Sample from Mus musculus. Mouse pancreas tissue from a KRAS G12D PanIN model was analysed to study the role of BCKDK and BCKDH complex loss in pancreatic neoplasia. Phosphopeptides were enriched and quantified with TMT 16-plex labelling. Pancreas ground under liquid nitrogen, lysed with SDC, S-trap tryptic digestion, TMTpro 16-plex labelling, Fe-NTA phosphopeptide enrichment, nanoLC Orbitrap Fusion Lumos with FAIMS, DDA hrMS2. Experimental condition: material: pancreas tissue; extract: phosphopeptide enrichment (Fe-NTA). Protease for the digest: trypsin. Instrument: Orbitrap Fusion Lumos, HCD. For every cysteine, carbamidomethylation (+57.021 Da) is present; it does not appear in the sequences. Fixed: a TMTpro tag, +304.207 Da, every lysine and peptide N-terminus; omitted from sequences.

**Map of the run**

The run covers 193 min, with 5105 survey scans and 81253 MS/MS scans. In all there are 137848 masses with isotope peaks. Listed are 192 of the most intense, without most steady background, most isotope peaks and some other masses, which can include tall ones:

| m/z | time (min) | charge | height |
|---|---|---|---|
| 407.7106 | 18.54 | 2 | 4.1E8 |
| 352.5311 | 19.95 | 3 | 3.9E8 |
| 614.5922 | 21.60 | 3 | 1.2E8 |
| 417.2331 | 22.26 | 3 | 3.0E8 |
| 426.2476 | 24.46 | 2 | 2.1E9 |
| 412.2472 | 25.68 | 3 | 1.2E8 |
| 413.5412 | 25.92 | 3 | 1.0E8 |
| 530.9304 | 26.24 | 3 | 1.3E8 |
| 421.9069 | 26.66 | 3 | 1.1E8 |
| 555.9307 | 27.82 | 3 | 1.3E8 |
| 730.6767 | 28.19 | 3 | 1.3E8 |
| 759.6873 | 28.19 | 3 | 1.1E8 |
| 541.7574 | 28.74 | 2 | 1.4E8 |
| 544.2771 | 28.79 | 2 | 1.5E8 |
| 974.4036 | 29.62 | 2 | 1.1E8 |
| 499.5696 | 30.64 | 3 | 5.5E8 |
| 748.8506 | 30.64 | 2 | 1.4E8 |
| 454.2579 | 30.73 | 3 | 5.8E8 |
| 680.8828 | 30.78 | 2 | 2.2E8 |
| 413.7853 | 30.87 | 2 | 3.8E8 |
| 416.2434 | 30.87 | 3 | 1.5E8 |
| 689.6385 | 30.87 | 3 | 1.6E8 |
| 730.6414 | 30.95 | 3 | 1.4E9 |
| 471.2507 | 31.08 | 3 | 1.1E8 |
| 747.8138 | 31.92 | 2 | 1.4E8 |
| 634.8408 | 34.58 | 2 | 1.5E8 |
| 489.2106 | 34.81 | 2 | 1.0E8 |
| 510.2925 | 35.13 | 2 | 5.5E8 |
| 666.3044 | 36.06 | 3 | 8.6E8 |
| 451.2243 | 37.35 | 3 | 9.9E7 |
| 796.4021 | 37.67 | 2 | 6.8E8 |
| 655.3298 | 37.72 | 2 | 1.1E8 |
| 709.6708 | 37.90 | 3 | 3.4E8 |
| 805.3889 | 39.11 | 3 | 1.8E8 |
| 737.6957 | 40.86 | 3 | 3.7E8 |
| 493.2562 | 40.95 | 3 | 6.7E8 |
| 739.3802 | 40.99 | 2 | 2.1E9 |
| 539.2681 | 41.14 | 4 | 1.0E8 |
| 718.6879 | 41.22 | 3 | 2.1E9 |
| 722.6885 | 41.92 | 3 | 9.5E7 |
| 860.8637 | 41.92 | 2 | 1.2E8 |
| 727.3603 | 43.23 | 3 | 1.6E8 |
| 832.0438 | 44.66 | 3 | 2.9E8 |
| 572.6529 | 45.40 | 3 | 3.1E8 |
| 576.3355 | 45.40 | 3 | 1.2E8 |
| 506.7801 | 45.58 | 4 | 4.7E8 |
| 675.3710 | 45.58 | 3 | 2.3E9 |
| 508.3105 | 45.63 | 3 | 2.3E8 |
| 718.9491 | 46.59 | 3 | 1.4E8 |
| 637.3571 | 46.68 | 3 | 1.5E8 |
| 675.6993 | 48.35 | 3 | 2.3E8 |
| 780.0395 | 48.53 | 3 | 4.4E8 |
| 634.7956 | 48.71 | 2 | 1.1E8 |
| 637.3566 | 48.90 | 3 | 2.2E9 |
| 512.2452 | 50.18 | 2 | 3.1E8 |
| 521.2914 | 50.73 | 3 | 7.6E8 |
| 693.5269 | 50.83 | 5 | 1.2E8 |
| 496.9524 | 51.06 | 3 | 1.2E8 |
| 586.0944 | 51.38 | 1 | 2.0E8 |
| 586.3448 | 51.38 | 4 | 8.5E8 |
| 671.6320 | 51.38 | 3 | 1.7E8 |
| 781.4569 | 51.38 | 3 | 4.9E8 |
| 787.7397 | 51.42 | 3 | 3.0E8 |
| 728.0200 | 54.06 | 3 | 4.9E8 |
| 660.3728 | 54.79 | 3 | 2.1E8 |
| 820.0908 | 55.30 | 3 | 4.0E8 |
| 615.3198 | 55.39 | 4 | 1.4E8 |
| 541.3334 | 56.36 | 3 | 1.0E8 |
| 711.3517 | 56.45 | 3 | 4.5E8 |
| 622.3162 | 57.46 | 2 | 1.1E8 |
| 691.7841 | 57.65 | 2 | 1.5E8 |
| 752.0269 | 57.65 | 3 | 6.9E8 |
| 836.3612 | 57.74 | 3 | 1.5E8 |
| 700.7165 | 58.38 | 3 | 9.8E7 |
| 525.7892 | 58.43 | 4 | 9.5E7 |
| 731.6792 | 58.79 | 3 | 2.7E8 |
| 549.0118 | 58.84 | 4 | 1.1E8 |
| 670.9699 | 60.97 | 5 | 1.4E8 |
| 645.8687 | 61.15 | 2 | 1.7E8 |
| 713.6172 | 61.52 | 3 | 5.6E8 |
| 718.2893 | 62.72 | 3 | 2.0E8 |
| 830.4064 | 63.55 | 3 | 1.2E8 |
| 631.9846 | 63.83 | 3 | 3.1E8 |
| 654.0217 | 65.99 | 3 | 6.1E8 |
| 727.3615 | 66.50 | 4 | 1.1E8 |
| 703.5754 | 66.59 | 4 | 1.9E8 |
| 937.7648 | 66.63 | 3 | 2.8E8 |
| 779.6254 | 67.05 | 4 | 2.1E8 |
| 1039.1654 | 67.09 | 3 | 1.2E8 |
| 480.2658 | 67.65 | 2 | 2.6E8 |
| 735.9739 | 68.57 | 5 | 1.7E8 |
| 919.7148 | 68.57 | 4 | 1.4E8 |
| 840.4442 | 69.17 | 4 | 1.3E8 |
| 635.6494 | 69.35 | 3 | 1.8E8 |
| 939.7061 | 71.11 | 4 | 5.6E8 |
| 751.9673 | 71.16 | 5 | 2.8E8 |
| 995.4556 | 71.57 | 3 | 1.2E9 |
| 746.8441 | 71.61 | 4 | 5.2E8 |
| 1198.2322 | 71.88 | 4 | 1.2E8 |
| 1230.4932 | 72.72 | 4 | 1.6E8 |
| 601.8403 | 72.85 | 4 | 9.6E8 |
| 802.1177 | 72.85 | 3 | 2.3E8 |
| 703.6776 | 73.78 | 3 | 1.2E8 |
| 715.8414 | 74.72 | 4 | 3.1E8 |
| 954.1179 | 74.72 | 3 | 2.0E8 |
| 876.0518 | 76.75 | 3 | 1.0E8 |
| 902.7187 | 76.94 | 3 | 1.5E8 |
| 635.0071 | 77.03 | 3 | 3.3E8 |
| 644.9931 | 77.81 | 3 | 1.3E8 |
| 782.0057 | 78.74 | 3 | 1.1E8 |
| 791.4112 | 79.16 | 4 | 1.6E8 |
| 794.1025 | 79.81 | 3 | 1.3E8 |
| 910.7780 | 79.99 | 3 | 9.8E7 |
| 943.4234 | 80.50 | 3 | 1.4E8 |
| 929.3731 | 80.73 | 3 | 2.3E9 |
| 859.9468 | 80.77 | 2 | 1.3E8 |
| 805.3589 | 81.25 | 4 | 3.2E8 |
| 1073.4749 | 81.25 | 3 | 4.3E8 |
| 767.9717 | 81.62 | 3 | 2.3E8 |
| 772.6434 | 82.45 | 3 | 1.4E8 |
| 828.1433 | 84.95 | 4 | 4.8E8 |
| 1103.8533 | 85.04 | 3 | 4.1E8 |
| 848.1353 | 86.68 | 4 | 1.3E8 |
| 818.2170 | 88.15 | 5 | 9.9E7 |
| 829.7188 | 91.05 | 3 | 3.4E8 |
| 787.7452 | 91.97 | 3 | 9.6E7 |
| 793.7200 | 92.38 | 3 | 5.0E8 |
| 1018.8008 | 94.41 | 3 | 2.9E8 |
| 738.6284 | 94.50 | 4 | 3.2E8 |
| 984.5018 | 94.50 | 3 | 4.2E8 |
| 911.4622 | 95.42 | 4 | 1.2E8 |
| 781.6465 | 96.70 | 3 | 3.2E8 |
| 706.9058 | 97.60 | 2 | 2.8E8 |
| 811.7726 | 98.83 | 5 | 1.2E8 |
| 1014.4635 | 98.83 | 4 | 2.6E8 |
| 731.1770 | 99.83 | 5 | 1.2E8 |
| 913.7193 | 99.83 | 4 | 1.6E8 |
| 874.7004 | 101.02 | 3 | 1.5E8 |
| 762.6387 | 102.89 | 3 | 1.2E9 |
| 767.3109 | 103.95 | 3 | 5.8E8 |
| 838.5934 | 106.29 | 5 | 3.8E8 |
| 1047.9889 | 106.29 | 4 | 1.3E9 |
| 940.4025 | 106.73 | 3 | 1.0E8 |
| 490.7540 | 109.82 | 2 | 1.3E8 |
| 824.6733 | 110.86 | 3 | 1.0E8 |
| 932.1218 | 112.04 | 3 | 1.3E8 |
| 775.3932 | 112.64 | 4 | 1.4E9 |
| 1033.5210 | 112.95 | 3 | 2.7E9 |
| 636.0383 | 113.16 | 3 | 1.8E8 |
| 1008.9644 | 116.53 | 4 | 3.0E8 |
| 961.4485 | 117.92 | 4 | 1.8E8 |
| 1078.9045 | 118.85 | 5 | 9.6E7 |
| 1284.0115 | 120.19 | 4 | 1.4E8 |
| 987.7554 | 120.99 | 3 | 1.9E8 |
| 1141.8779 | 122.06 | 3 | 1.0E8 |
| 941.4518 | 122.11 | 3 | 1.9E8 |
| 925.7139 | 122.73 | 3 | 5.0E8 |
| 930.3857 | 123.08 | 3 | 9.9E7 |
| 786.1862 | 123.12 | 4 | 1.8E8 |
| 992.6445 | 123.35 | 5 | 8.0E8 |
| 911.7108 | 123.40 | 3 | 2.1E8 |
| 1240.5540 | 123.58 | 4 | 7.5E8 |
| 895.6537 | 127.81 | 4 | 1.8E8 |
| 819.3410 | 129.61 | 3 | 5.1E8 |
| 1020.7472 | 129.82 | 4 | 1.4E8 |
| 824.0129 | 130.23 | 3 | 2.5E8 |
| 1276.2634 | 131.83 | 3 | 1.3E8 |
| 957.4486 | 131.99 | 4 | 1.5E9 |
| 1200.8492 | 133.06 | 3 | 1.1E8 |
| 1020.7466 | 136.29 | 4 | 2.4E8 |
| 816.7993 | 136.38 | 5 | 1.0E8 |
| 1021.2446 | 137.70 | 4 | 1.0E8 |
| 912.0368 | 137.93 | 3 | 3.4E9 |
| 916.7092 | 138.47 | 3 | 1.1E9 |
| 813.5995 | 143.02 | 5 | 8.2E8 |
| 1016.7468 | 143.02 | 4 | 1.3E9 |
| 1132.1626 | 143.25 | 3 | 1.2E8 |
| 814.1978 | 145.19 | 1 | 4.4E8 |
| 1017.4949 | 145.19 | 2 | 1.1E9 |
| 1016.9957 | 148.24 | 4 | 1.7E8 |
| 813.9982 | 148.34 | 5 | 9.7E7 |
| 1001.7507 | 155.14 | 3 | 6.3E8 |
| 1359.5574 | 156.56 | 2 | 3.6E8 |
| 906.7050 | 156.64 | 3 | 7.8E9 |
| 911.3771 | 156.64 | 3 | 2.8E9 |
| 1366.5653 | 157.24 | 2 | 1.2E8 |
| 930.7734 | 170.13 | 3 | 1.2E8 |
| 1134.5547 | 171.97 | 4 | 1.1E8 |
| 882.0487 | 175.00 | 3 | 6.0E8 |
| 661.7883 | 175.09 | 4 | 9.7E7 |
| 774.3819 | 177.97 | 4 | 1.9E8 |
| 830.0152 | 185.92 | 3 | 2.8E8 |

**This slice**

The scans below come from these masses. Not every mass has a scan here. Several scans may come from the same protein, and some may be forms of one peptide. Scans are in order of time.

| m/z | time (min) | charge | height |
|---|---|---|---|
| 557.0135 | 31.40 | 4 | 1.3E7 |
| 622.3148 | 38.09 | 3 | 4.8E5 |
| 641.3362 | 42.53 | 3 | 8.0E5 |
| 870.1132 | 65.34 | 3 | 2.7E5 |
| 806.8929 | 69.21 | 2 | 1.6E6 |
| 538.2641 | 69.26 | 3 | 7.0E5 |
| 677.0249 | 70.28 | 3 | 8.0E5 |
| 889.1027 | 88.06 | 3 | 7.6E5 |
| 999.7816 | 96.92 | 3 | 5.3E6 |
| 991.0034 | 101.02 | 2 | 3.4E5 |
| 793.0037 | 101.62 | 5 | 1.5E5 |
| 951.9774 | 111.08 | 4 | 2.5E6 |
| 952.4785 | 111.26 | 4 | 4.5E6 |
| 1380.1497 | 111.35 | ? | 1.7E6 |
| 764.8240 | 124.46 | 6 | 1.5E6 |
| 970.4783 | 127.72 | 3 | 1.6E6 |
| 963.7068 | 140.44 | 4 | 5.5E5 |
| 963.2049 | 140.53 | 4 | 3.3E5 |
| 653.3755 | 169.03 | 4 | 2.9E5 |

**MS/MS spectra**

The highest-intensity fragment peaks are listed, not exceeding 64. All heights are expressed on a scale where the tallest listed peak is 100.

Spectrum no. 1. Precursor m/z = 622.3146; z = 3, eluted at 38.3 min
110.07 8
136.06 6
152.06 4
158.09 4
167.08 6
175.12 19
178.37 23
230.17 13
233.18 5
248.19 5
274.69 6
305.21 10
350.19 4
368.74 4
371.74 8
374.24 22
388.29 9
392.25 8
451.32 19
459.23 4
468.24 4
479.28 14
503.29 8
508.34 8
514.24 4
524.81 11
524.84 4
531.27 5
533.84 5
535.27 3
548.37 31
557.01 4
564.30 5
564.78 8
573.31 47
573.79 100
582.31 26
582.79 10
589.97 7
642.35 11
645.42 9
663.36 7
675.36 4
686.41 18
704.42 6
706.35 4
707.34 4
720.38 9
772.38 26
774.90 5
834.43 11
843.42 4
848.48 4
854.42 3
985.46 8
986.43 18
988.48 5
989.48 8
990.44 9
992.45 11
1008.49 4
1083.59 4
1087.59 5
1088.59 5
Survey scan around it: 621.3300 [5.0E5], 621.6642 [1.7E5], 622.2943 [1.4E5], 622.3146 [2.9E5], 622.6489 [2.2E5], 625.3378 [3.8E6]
Marked peaks:
- 274.69: y2++
- 305.21: tag ion
- 392.25: b1
- 451.32: y1
- 479.28: b2
- 548.37: y2
- 663.36: b4
- 704.42: y4-H3PO4
- 720.38: b5
- 834.43: b6
Suggested sequence: SSPSGNTQSS(ph)PK, likely, 75%; or SSPSGNTQS(ph)SPK, unlikely, 20%
The site of the modification is ambiguous.
Source protein: B-cell CLL/lymphoma 9 protein (Bcl9, Q9D219)

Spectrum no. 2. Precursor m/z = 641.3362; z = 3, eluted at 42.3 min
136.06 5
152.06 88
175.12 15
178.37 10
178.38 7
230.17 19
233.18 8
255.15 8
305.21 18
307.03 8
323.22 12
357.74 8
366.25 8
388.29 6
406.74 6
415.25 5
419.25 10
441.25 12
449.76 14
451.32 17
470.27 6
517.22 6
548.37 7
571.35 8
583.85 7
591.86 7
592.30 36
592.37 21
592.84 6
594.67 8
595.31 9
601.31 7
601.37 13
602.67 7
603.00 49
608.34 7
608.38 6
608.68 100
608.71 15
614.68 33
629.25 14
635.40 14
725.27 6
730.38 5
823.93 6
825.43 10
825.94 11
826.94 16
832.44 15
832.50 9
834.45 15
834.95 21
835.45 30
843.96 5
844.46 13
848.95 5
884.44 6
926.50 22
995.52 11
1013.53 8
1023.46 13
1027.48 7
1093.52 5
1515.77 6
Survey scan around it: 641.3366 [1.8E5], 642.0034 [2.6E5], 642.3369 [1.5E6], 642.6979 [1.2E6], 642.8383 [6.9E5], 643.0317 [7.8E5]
Marked peaks:
- 175.12: y1
- 255.15: y2-NH3
- 305.21: tag ion
- 357.74: b3++
- 406.74: b4-NH3++
- 415.25: b4++
- 449.76: b5-H3PO4++
- 608.68: precursor-H3PO4+++
- 730.38: y7
- 926.50: y9
- 995.52: y10-H3PO4
Suggested sequence: RPRDS(ph)PVLSNSGPR, probable, 90%
Source protein: Endoplasmic reticulum transmembrane helix translocase (Atp13a1, Q9EPE9)

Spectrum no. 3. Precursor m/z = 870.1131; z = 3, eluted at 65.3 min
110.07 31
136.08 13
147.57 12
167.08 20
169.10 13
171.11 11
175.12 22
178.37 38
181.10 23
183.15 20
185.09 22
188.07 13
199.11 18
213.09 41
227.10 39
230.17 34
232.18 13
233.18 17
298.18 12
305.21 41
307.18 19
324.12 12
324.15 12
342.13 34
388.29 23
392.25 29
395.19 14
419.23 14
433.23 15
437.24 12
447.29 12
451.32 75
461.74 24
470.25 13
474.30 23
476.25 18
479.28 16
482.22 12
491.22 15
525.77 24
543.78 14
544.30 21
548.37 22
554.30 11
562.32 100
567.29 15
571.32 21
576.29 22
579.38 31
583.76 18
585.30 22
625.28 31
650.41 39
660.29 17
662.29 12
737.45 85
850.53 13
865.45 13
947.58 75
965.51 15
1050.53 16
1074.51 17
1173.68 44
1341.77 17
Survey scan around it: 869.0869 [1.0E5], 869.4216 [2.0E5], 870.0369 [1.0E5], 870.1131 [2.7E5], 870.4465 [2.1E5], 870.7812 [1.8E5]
Marked peaks:
- 110.07: imm. H
- 167.08: internal-PS-H2O
- 169.10: internal-PA
- 171.11: internal-TP-CO
- 181.10: internal-TP-H2O
- 185.09: internal-PS
- 199.11: internal-TP
- 227.10: internal-PE
- 298.18: internal-PIS
- 305.21: tag ion
- 324.15: internal-PEP
- 392.25: b1
- 395.19: internal-PAPE
- 437.24: internal-PEPI
- 451.32: y1
- 474.30: y6++
- 479.28: b2
- 482.22: b6-H2O++
- 491.22: b6++
- 562.32: b3-H3PO4
- 579.38: y2
- 583.76: b8++
- 585.30: b9-H3PO4++
- 625.28: b9-H2O++
- 650.41: y3
- 660.29: b3
- 737.45: y4
- 850.53: y5
- 947.58: y6
- 1173.68: y8
- 1341.77: y10
Suggested sequence: SST(ph)PSHGQTPAPEPISAQK, probable, 90%
Source protein: B-cell CLL/lymphoma 9 protein (Bcl9, Q9D219)

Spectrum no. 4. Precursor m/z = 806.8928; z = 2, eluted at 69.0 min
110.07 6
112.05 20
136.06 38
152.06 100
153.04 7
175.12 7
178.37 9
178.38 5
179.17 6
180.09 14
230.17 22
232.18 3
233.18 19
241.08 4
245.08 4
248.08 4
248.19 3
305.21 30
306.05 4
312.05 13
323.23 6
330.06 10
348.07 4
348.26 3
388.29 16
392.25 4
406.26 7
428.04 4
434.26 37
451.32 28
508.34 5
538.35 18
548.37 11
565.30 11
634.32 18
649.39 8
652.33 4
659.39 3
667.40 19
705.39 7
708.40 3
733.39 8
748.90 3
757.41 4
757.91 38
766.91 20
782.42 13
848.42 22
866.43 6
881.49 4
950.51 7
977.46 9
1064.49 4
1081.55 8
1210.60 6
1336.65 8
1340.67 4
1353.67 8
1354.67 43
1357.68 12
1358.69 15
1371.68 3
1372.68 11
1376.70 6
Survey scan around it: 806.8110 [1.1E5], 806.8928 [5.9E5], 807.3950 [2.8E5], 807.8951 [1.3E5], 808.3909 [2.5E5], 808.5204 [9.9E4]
Marked peaks:
- 305.21: tag ion
- 406.26: a1
- 434.26: b1
- 451.32: y1
- 538.35: y2
- 565.30: b2
- 634.32: b3-H3PO4
- 649.39: y3-H2O
- 667.40: y3
- 733.39: b4-H3PO4
- 757.91: precursor-H3PO4++
- 782.42: y4
- 848.42: b5-H3PO4
- 881.49: y5
- 950.51: y6-H3PO4
- 977.46: b6-H3PO4
- 1064.49: b7-H3PO4
- 1081.55: y7-H3PO4
Suggested sequence: EMS(ph)VDESK, confident, 99%
Source protein: Leiomodin-1 (Lmod1, Q8BVA4)

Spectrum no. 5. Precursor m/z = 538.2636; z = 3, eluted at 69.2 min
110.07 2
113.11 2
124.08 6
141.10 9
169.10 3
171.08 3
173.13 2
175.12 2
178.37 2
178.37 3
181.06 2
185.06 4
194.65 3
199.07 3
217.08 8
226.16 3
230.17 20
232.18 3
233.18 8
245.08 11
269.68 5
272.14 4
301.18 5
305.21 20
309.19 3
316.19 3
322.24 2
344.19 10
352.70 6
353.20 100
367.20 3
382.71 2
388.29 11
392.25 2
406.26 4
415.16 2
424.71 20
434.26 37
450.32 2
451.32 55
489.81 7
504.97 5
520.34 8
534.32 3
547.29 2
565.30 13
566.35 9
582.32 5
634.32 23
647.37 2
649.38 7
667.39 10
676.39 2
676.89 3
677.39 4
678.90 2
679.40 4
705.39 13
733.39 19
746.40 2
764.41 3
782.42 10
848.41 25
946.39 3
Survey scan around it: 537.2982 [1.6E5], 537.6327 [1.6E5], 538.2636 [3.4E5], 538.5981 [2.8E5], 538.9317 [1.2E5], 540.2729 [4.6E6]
Same neutral mass as scan 4, in a different charge state and at about the same time. Shared peaks include scan 4's b1, b2, y1, y3 and y4.
Marked peaks:
- 226.16: y1++
- 269.68: y2++
- 305.21: tag ion
- 382.71: y4-H2O++
- 406.26: a1
- 434.26: b1
- 451.32: y1
- 520.34: y2-H2O
- 547.29: b2-H2O
- 565.30: b2
- 634.32: b3-H3PO4
- 649.38: y3-H2O
- 667.39: y3
- 733.39: b4-H3PO4
- 764.41: y4-H2O
- 782.42: y4
- 848.41: b5-H3PO4
- 946.39: b5
Suggested sequence: EMS(ph)VDESK, confident, 99%
Source protein: Leiomodin-1 (Lmod1, Q8BVA4)

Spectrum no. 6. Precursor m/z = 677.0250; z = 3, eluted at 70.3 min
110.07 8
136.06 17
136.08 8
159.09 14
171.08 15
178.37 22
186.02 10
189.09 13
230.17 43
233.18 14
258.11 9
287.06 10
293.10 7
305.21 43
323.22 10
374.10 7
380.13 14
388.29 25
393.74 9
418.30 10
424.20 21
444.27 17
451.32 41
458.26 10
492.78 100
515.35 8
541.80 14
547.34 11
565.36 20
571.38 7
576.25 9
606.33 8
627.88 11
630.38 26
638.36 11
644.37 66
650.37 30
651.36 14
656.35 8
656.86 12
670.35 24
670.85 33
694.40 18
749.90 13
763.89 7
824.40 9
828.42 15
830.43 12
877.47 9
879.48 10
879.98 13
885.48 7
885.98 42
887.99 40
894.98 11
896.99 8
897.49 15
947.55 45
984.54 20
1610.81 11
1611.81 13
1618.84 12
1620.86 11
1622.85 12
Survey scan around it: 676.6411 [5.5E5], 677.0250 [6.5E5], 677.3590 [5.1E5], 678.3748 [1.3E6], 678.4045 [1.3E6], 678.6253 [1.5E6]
Marked peaks:
- 305.21: tag ion
- 393.74: b4++
- 451.32: y1
- 458.26: b5++
- 492.78: b6-H3PO4++
- 515.35: b2
- 565.36: y2
- 630.38: b3
- 644.37: precursor-H3PO4+++
- 651.36: y9-H3PO4++
- 694.40: y3
- 947.55: y6
- 984.54: b6-H3PO4
Suggested sequence: PLDRES(ph)PGVENK, confident, 99%
Source protein: B-cell CLL/lymphoma 9 protein (Bcl9, Q9D219)

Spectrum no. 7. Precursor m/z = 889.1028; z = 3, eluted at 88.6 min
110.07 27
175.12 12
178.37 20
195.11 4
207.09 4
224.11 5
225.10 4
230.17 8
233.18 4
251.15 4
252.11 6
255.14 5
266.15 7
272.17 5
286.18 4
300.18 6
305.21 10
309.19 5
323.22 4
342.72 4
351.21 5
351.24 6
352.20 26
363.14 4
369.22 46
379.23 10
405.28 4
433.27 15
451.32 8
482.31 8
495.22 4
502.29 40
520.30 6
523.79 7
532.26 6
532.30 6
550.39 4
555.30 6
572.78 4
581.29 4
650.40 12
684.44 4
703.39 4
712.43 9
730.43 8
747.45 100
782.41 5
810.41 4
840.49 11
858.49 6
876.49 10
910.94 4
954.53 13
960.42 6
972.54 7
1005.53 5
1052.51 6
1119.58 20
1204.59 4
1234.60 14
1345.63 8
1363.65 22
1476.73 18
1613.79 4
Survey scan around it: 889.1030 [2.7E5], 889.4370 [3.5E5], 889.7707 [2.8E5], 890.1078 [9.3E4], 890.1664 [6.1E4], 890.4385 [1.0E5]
Marked peaks:
- 110.07: imm. H
- 175.12: y1
- 195.11: internal-PP
- 224.11: internal-NH-CO
- 251.15: internal-HL
- 252.11: internal-NH
- 255.14: y2-NH3
- 266.15: internal-PPA
- 272.17: y2
- 305.21: tag ion
- 351.21: y3-H2O
- 352.20: y3-NH3
- 369.22: y3
- 379.23: internal-PPAL
- 405.28: a1
- 433.27: b1
- 482.31: y4
- 495.22: internal-HLED
- 502.29: b2-H3PO4
- 650.40: y6
- 703.39: internal-PLQNHL
- 712.43: b4-H3PO4
- 730.43: y7-NH3
- 747.45: y7
- 782.41: a4
- 810.41: b4
- 840.49: b5-H3PO4
- 876.49: y8
- 910.94: b13-H3PO4++
- 954.53: b6-H3PO4
- 1005.53: y9
- 1052.51: b6
- 1119.58: y10
- 1234.60: y11
- 1345.63: y12-H2O
- 1363.65: y12
- 1476.73: y13
- 1613.79: y14
Suggested sequence: QS(ph)PLQNHLEDNEEPPALPPR, confident, 99%
Source protein: Hematopoietic lineage cell-specific protein (Hcls1, P49710)

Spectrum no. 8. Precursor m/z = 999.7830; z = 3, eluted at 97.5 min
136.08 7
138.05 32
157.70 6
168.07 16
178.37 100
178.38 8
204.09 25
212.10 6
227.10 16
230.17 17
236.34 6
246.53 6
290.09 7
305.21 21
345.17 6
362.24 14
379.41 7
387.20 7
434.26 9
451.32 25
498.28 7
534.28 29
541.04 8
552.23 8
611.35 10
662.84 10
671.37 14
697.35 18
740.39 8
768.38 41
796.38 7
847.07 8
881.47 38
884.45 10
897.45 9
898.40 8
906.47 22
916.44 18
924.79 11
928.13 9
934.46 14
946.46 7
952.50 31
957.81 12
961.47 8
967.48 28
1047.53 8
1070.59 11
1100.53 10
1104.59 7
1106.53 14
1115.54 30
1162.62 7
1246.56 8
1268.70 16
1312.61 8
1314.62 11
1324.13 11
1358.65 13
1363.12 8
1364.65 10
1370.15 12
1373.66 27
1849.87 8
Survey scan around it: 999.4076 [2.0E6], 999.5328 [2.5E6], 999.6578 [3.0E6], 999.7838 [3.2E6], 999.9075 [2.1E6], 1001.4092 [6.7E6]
Marked peaks:
- 136.08: imm. Y
- 305.21: tag ion
- 362.24: b1
- 451.32: y1
- 498.28: y5++
- 534.28: b3
- 611.35: y2
- 662.84: y8-H3PO4++
- 697.35: b4
- 740.39: a5
- 768.38: b5
- 881.47: b6
- 952.50: b7
Suggested sequence: GGDYALAPGSQSS(ph)EMS(ph)LRDCK, unlikely, 35%; or GGDYALAPGS(ph)QSSEMS(ph)LRDCK, unlikely, 25%; or GGDYALAPGSQS(ph)SEMS(ph)LRDCK, unlikely, 15%; or GGDYALAPGS(ph)QSS(ph)EMSLRDCK, unlikely, 5%; or other, unlikely, 20%
The site of the modification is ambiguous.
Source protein: H-2 class I histocompatibility antigen, D-B alpha chain (H2-D1, P01899) (or a close relative)

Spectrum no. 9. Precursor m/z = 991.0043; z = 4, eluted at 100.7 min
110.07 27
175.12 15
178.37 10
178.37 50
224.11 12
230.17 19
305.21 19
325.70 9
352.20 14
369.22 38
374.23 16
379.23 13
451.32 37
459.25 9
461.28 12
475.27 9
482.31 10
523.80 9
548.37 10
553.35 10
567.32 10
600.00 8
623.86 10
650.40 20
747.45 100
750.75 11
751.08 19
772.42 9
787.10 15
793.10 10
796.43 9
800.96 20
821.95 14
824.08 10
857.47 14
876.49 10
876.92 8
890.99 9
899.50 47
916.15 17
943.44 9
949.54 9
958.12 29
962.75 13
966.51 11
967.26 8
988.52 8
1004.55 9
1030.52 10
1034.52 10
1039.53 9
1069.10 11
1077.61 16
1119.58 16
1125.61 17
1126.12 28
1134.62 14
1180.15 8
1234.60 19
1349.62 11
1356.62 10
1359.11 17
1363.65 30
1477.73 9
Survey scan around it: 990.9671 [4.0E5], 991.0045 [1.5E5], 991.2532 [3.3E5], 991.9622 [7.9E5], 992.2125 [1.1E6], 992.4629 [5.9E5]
Compared with scan 7, the neutral mass is about 1295.70 Da heavier. Recurring here: scan 7's y3, y4, y6, y7, y8, y10, y11 and y12.
Marked peaks:
- 110.07: imm. H
- 175.12: y1
- 305.21: tag ion
- 325.70: y6++
- 352.20: y3-NH3
- 369.22: y3
- 374.23: y7++
- 379.23: internal-PPAL
- 475.27: b5++
- 482.31: y4
- 523.80: b6++
- 553.35: y5
- 567.32: b7++
- 623.86: b8++
- 650.40: y6
- 747.45: y7
- 800.96: b11++
- 876.49: y8
- 899.50: b13-H3PO4++
- 949.54: b5
- 966.51: precursor-H3PO4++++
- 1119.58: y10
- 1125.61: b17-H3PO4++
- 1126.12: b17-H3PO4++ M+1
- 1234.60: y11
- 1363.65: y12
Suggested sequence: REYPVPSLPTRQS(ph)PLQNHLEDNEEPPALPPR, confident, 98%
Source protein: Hematopoietic lineage cell-specific protein (Hcls1, P49710)

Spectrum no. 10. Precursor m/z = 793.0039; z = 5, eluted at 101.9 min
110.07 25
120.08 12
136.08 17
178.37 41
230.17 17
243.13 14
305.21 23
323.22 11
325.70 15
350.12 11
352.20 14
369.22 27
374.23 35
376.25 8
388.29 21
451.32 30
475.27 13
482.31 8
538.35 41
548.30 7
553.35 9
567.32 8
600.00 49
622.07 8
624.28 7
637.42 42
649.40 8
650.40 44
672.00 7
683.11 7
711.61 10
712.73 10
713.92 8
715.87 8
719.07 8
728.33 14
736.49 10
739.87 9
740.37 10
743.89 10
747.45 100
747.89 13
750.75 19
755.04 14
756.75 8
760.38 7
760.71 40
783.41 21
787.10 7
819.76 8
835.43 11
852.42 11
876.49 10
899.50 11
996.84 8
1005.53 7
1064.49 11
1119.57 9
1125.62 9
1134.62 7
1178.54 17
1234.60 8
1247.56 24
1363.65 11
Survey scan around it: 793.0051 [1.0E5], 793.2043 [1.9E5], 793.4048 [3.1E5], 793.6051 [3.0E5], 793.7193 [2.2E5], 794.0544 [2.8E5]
The same neutral mass as scan 9, in a different charge state. The peaks in common include scan 9's y6, y6++, y7, y7++, y8, y10, y11 and y12.
Marked peaks:
- 110.07: imm. H
- 136.08: imm. Y
- 305.21: tag ion
- 325.70: y6++
- 352.20: y3-NH3
- 369.22: y3
- 374.23: y7++
- 475.27: b5++
- 482.31: y4
- 553.35: y5
- 567.32: b7++
- 650.40: y6
- 747.45: y7
- 783.41: b17+++
- 876.49: y8
- 899.50: b13-H3PO4++
- 1005.53: y9
- 1119.57: y10
- 1125.62: b17-H3PO4++
- 1234.60: y11
- 1363.65: y12
Suggested sequence: REYPVPSLPTRQS(ph)PLQNHLEDNEEPPALPPR, likely, 70%; or REYPVPSLPT(ph)RQSPLQNHLEDNEEPPALPPR, unlikely, 10%; or REYPVPS(ph)LPTRQSPLQNHLEDNEEPPALPPR, unlikely, 10%
The site of the modification is ambiguous.
Source protein: Hematopoietic lineage cell-specific protein (Hcls1, P49710)

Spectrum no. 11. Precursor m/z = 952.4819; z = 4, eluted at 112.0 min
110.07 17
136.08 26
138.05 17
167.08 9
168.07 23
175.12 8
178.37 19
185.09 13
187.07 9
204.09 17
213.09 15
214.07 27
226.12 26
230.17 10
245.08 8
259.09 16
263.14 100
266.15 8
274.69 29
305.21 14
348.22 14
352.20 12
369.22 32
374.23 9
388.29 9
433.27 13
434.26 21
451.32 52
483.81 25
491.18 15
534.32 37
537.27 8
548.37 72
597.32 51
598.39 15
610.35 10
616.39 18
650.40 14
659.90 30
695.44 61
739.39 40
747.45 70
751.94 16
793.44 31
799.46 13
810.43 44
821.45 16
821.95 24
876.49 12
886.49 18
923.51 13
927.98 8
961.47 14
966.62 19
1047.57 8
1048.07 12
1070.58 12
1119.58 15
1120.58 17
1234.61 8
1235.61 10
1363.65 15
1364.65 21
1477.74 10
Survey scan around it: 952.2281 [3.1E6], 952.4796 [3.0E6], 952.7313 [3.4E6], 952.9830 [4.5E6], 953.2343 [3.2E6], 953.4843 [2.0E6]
Marked peaks:
- 110.07: imm. H
- 136.08: imm. Y
- 175.12: y1
- 266.15: internal-PPA
- 305.21: tag ion
- 352.20: y3-NH3
- 369.22: y3
- 374.23: y7++
- 434.26: b1
- 597.32: b2
- 650.40: y6
- 747.45: y7
- 793.44: b4
- 821.45: b12-H3PO4++
- 821.95: b12-H3PO4++ M+1
- 876.49: y8
- 1047.57: b16-H3PO4++
- 1048.07: b16-H3PO4++ M+1
- 1119.58: y10
- 1120.58: y10 M+1
- 1234.61: y11
- 1235.61: y11 M+1
- 1363.65: y12
- 1364.65: y12 M+1
Suggested sequence: EYPVPS(ph)LPTRQSPLQNHLEDNEEPPALPPR at M+2, possible, 60%; or EYPVPSLPTRQS(ph)PLQNHLEDNEEPPALPPR at M+2, unlikely, 25%; or other, unlikely, 15%
The site of the modification is ambiguous.
Source protein: Hematopoietic lineage cell-specific protein (Hcls1, P49710)

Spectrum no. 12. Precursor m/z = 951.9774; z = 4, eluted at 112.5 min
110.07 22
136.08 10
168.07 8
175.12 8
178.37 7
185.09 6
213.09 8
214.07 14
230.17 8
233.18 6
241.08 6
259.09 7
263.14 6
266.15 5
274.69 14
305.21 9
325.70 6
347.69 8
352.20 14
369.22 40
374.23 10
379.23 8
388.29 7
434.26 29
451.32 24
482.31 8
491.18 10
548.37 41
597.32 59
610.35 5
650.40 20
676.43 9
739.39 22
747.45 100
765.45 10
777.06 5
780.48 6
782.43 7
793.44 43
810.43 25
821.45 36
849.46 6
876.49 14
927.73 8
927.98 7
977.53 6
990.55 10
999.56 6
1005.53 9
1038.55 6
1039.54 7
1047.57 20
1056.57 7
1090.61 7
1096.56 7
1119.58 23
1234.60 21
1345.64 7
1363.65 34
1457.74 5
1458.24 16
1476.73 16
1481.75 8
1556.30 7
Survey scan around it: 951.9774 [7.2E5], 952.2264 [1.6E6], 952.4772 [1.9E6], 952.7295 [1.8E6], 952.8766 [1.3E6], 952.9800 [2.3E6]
Against scan 9, the neutral mass is about 156.11 Da lighter. Recurring here: that scan's y6, y6++, y7, y7++, y8, y10, y11 and y12. Moved by the same mass: scan 9's b5 to 793.44 (b4 here).
Marked peaks:
- 110.07: imm. H
- 136.08: imm. Y
- 175.12: y1
- 185.09: internal-PS
- 241.08: internal-EE-H2O
- 259.09: internal-EE
- 266.15: internal-PPA
- 305.21: tag ion
- 325.70: y6++
- 352.20: y3-NH3
- 369.22: y3
- 374.23: y7++
- 379.23: internal-PPAL
- 434.26: b1
- 482.31: y4
- 597.32: b2
- 650.40: y6
- 747.45: y7
- 765.45: a4
- 777.06: b17+++
- 793.44: b4
- 821.45: b12-H3PO4++
- 876.49: y8
- 977.53: b6
- 990.55: b15-H3PO4++
- 1005.53: y9
- 1039.54: b15++
- 1047.57: b16-H3PO4++
- 1090.61: b7
- 1096.56: b16++
- 1119.58: y10
- 1234.60: y11
- 1345.64: y12-H2O
- 1363.65: y12
- 1457.74: y26-H3PO4++
- 1458.24: y26-H3PO4++ M+1
- 1476.73: y13
Suggested sequence: EYPVPSLPTRQS(ph)PLQNHLEDNEEPPALPPR, probable, 95%; or EYPVPSLPT(ph)RQSPLQNHLEDNEEPPALPPR, unlikely, 5%
The site of the modification is ambiguous.
Source protein: Hematopoietic lineage cell-specific protein (Hcls1, P49710)

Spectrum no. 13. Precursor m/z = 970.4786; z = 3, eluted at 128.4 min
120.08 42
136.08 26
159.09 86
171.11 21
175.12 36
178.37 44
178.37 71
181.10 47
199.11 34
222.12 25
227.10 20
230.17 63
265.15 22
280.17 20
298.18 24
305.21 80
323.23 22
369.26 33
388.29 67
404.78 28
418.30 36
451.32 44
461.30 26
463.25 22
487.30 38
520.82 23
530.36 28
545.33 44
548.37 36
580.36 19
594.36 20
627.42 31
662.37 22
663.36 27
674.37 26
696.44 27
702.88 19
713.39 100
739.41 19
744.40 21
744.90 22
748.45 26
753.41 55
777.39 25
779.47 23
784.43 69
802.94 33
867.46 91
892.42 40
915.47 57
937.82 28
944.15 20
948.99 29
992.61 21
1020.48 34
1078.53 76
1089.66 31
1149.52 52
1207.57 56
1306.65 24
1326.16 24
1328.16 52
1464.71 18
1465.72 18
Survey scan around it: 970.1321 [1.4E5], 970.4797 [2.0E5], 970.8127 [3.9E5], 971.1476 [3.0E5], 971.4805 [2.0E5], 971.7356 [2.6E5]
Marked peaks:
- 120.08: imm. F
- 136.08: imm. Y
- 175.12: y1
- 305.21: tag ion
- 369.26: b1++
- 404.78: b2++
- 487.30: y4
- 520.82: b4-H3PO4++
- 594.36: b5-H3PO4++
- 674.37: b6-H3PO4++
- 702.88: b7-H3PO4++
- 713.39: y6
- 753.41: b8-H3PO4++
- 784.43: y7
- 802.94: b9-H3PO4++
- 867.46: b10-H3PO4++
- 915.47: y8
- 937.82: precursor-H3PO4+++
- 948.99: b11-H3PO4++
- 1078.53: y9
- 1207.57: y10
- 1306.65: y11
- 1464.71: y13
- 1465.72: y13 M+1
Suggested sequence: KAYS(ph)FCGTVEYMAPEVVNR, confident, 99%
Source protein: Ribosomal protein S6 kinase alpha-6 (Rps6ka6, Q7TPS0) (or a close relative)

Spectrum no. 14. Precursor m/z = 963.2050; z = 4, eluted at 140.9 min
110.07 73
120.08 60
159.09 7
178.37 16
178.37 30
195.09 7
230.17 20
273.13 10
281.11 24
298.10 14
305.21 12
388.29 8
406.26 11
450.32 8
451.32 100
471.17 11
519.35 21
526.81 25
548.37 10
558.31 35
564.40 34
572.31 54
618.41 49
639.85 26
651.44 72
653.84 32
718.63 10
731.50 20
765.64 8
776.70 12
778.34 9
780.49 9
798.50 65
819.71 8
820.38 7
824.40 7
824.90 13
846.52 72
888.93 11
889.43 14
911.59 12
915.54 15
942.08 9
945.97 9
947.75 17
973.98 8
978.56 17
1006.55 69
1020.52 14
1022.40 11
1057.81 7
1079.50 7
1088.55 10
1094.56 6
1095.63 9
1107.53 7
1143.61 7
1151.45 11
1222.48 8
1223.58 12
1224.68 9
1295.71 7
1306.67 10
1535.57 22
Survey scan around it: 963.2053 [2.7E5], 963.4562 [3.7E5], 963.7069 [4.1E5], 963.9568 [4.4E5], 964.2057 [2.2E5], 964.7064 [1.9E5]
Marked peaks:
- 110.07: imm. H
- 120.08: imm. F
- 195.09: internal-GH
- 298.10: internal-CH
- 305.21: tag ion
- 406.26: b1
- 451.32: y1
- 471.17: internal-PEDE
- 519.35: b2
- 564.40: y2
- 572.31: b7++
- 618.41: b3
- 651.44: y3
- 653.84: b8++
- 731.50: b4
- 776.70: b17+++
- 780.49: y4-H2O
- 798.50: y4
- 819.71: b18+++
- 824.40: b11++
- 824.90: b11++ M+1
- 846.52: b5
- 888.93: b12++
- 889.43: b12++ M+1
- 911.59: y5
- 973.98: b14++
- 978.56: a6
- 1006.55: b6
- 1095.63: y7-H3PO4
- 1143.61: b7
- 1223.58: y19-H3PO4++
- 1224.68: y8-H3PO4
- 1295.71: y9-H3PO4
- 1306.67: b8
Suggested sequence: TLVLDCHYPEDEIGHEDEAES(ph)DIFSIK, confident, 99%
Source protein: Complement component 1 Q subcomponent-binding protein, mitochondrial (C1qbp, O35658)

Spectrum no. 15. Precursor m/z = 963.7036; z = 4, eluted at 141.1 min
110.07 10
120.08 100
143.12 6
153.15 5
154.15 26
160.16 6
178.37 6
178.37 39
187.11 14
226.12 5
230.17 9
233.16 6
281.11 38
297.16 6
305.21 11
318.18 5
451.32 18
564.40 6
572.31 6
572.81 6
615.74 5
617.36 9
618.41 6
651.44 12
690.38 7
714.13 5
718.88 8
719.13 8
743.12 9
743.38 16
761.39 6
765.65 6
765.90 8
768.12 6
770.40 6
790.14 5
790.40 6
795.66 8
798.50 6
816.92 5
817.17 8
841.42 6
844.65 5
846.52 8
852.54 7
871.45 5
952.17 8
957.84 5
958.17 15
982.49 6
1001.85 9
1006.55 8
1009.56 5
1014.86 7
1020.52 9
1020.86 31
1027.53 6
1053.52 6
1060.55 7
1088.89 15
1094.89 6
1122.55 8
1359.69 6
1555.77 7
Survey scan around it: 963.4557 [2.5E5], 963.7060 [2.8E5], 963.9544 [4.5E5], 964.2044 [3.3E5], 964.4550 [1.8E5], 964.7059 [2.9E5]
Marked peaks:
- 110.07: imm. H
- 120.08: imm. F
- 305.21: tag ion
- 451.32: y1
- 564.40: y2
- 572.31: b7++
- 572.81: b7++ M+1
- 618.41: b3
- 651.44: y3
- 770.40: y11-H2O++
- 798.50: y4
- 846.52: b5
- 1006.55: b6
- 1053.52: y16-NH3++
Suggested sequence: TLVLDCHY(ph)PEDEIGHEDEAESDIFSIK at M+2, likely, 75%; or TLVLDCHYPEDEIGHEDEAES(ph)DIFSIK at M+2, unlikely, 15%
The site of the modification is ambiguous.
Source protein: Complement component 1 Q subcomponent-binding protein, mitochondrial (C1qbp, O35658)

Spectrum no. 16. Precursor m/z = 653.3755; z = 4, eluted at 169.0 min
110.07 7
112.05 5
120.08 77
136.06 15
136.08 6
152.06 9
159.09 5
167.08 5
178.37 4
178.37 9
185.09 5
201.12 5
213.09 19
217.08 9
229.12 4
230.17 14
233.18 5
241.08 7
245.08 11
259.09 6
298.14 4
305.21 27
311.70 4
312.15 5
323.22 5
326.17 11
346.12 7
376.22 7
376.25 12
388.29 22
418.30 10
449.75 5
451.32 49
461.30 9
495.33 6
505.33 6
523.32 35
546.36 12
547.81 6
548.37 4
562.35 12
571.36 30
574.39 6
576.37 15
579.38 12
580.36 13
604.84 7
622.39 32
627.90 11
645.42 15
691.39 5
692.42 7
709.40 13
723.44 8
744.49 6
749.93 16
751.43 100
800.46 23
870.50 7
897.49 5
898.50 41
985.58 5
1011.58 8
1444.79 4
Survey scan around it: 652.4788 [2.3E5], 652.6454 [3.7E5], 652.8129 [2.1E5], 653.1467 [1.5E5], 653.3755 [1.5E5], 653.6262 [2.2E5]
Marked peaks:
- 120.08: imm. F
- 201.12: internal-VE-CO
- 217.08: internal-TD
- 229.12: internal-VE
- 241.08: internal-EE-H2O
- 245.08: internal-DE
- 259.09: internal-EE
- 305.21: tag ion
- 346.12: internal-TDE
- 376.25: b1
- 451.32: y1
- 495.33: a2
- 523.32: b2
- 562.35: y2-H2O
- 571.36: y4++
- 580.36: y2
- 622.39: b3
- 627.90: y5++
- 691.39: y3-H2O
- 692.42: y6++
- 709.40: y3
- 723.44: a4
- 749.93: y7++
- 751.43: b4
- 800.46: y8++
- 870.50: a5
- 898.50: b5
- 1011.58: b6
Suggested sequence: AFVEFLTDEIKEEK, confident, 99%
Source protein: Complement component 1 Q subcomponent-binding protein, mitochondrial (C1qbp, O35658)

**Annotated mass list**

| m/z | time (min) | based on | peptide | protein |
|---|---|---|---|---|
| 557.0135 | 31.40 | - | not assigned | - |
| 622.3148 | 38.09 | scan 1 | SSPSGNTQSS(ph)PK (site uncertain) | Bcl9 |
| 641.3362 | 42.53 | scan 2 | RPRDS(ph)PVLSNSGPR | Atp13a1 |
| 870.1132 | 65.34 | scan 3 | SST(ph)PSHGQTPAPEPISAQK | Bcl9 |
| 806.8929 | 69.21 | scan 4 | EMS(ph)VDESK | Lmod1 |
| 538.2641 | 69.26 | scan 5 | EMS(ph)VDESK | Lmod1 |
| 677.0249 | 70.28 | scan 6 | PLDRES(ph)PGVENK | Bcl9 |
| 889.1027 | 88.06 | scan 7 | QS(ph)PLQNHLEDNEEPPALPPR | Hcls1 |
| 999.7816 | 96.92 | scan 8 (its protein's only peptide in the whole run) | GGDYALAPGSQSS(ph)EMS(ph)LRDCK (site uncertain) | H2-D1 (or a close relative) (rests on one peptide) |
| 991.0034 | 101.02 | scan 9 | REYPVPSLPTRQS(ph)PLQNHLEDNEEPPALPPR | Hcls1 |
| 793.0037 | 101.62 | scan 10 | REYPVPSLPTRQS(ph)PLQNHLEDNEEPPALPPR (site uncertain) | Hcls1 |
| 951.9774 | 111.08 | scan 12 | EYPVPSLPTRQS(ph)PLQNHLEDNEEPPALPPR (site uncertain) | Hcls1 |
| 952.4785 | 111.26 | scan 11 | EYPVPS(ph)LPTRQSPLQNHLEDNEEPPALPPR at M+2 (site uncertain) | Hcls1 |
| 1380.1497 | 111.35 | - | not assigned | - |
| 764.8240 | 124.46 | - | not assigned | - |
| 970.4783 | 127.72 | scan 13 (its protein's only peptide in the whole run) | KAYS(ph)FCGTVEYMAPEVVNR | Rps6ka6 (or a close relative) (rests on one peptide) |
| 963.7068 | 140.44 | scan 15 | TLVLDCHY(ph)PEDEIGHEDEAESDIFSIK at M+2 (site uncertain) | C1qbp |
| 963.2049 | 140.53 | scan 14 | TLVLDCHYPEDEIGHEDEAES(ph)DIFSIK | C1qbp |
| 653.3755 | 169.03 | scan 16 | AFVEFLTDEIKEEK | C1qbp |

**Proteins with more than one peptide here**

- Scans 1, 3 and 6: 3 peptides of B-cell CLL/lymphoma 9 protein (Bcl9, Q9D219). These scans cover residues 10-21, 153-171 and 273-284 of its 1425 residues.
- Scans 7, 9, 10, 11 and 12: 3 peptides of Hematopoietic lineage cell-specific protein (Hcls1, P49710). These scans cover residues 321-351 of its 486 residues.
- Scans 14, 15 and 16: 2 peptides of Complement component 1 Q subcomponent-binding protein, mitochondrial (C1qbp, O35658). These scans cover residues 78-91 and 177-203 of its 278 residues.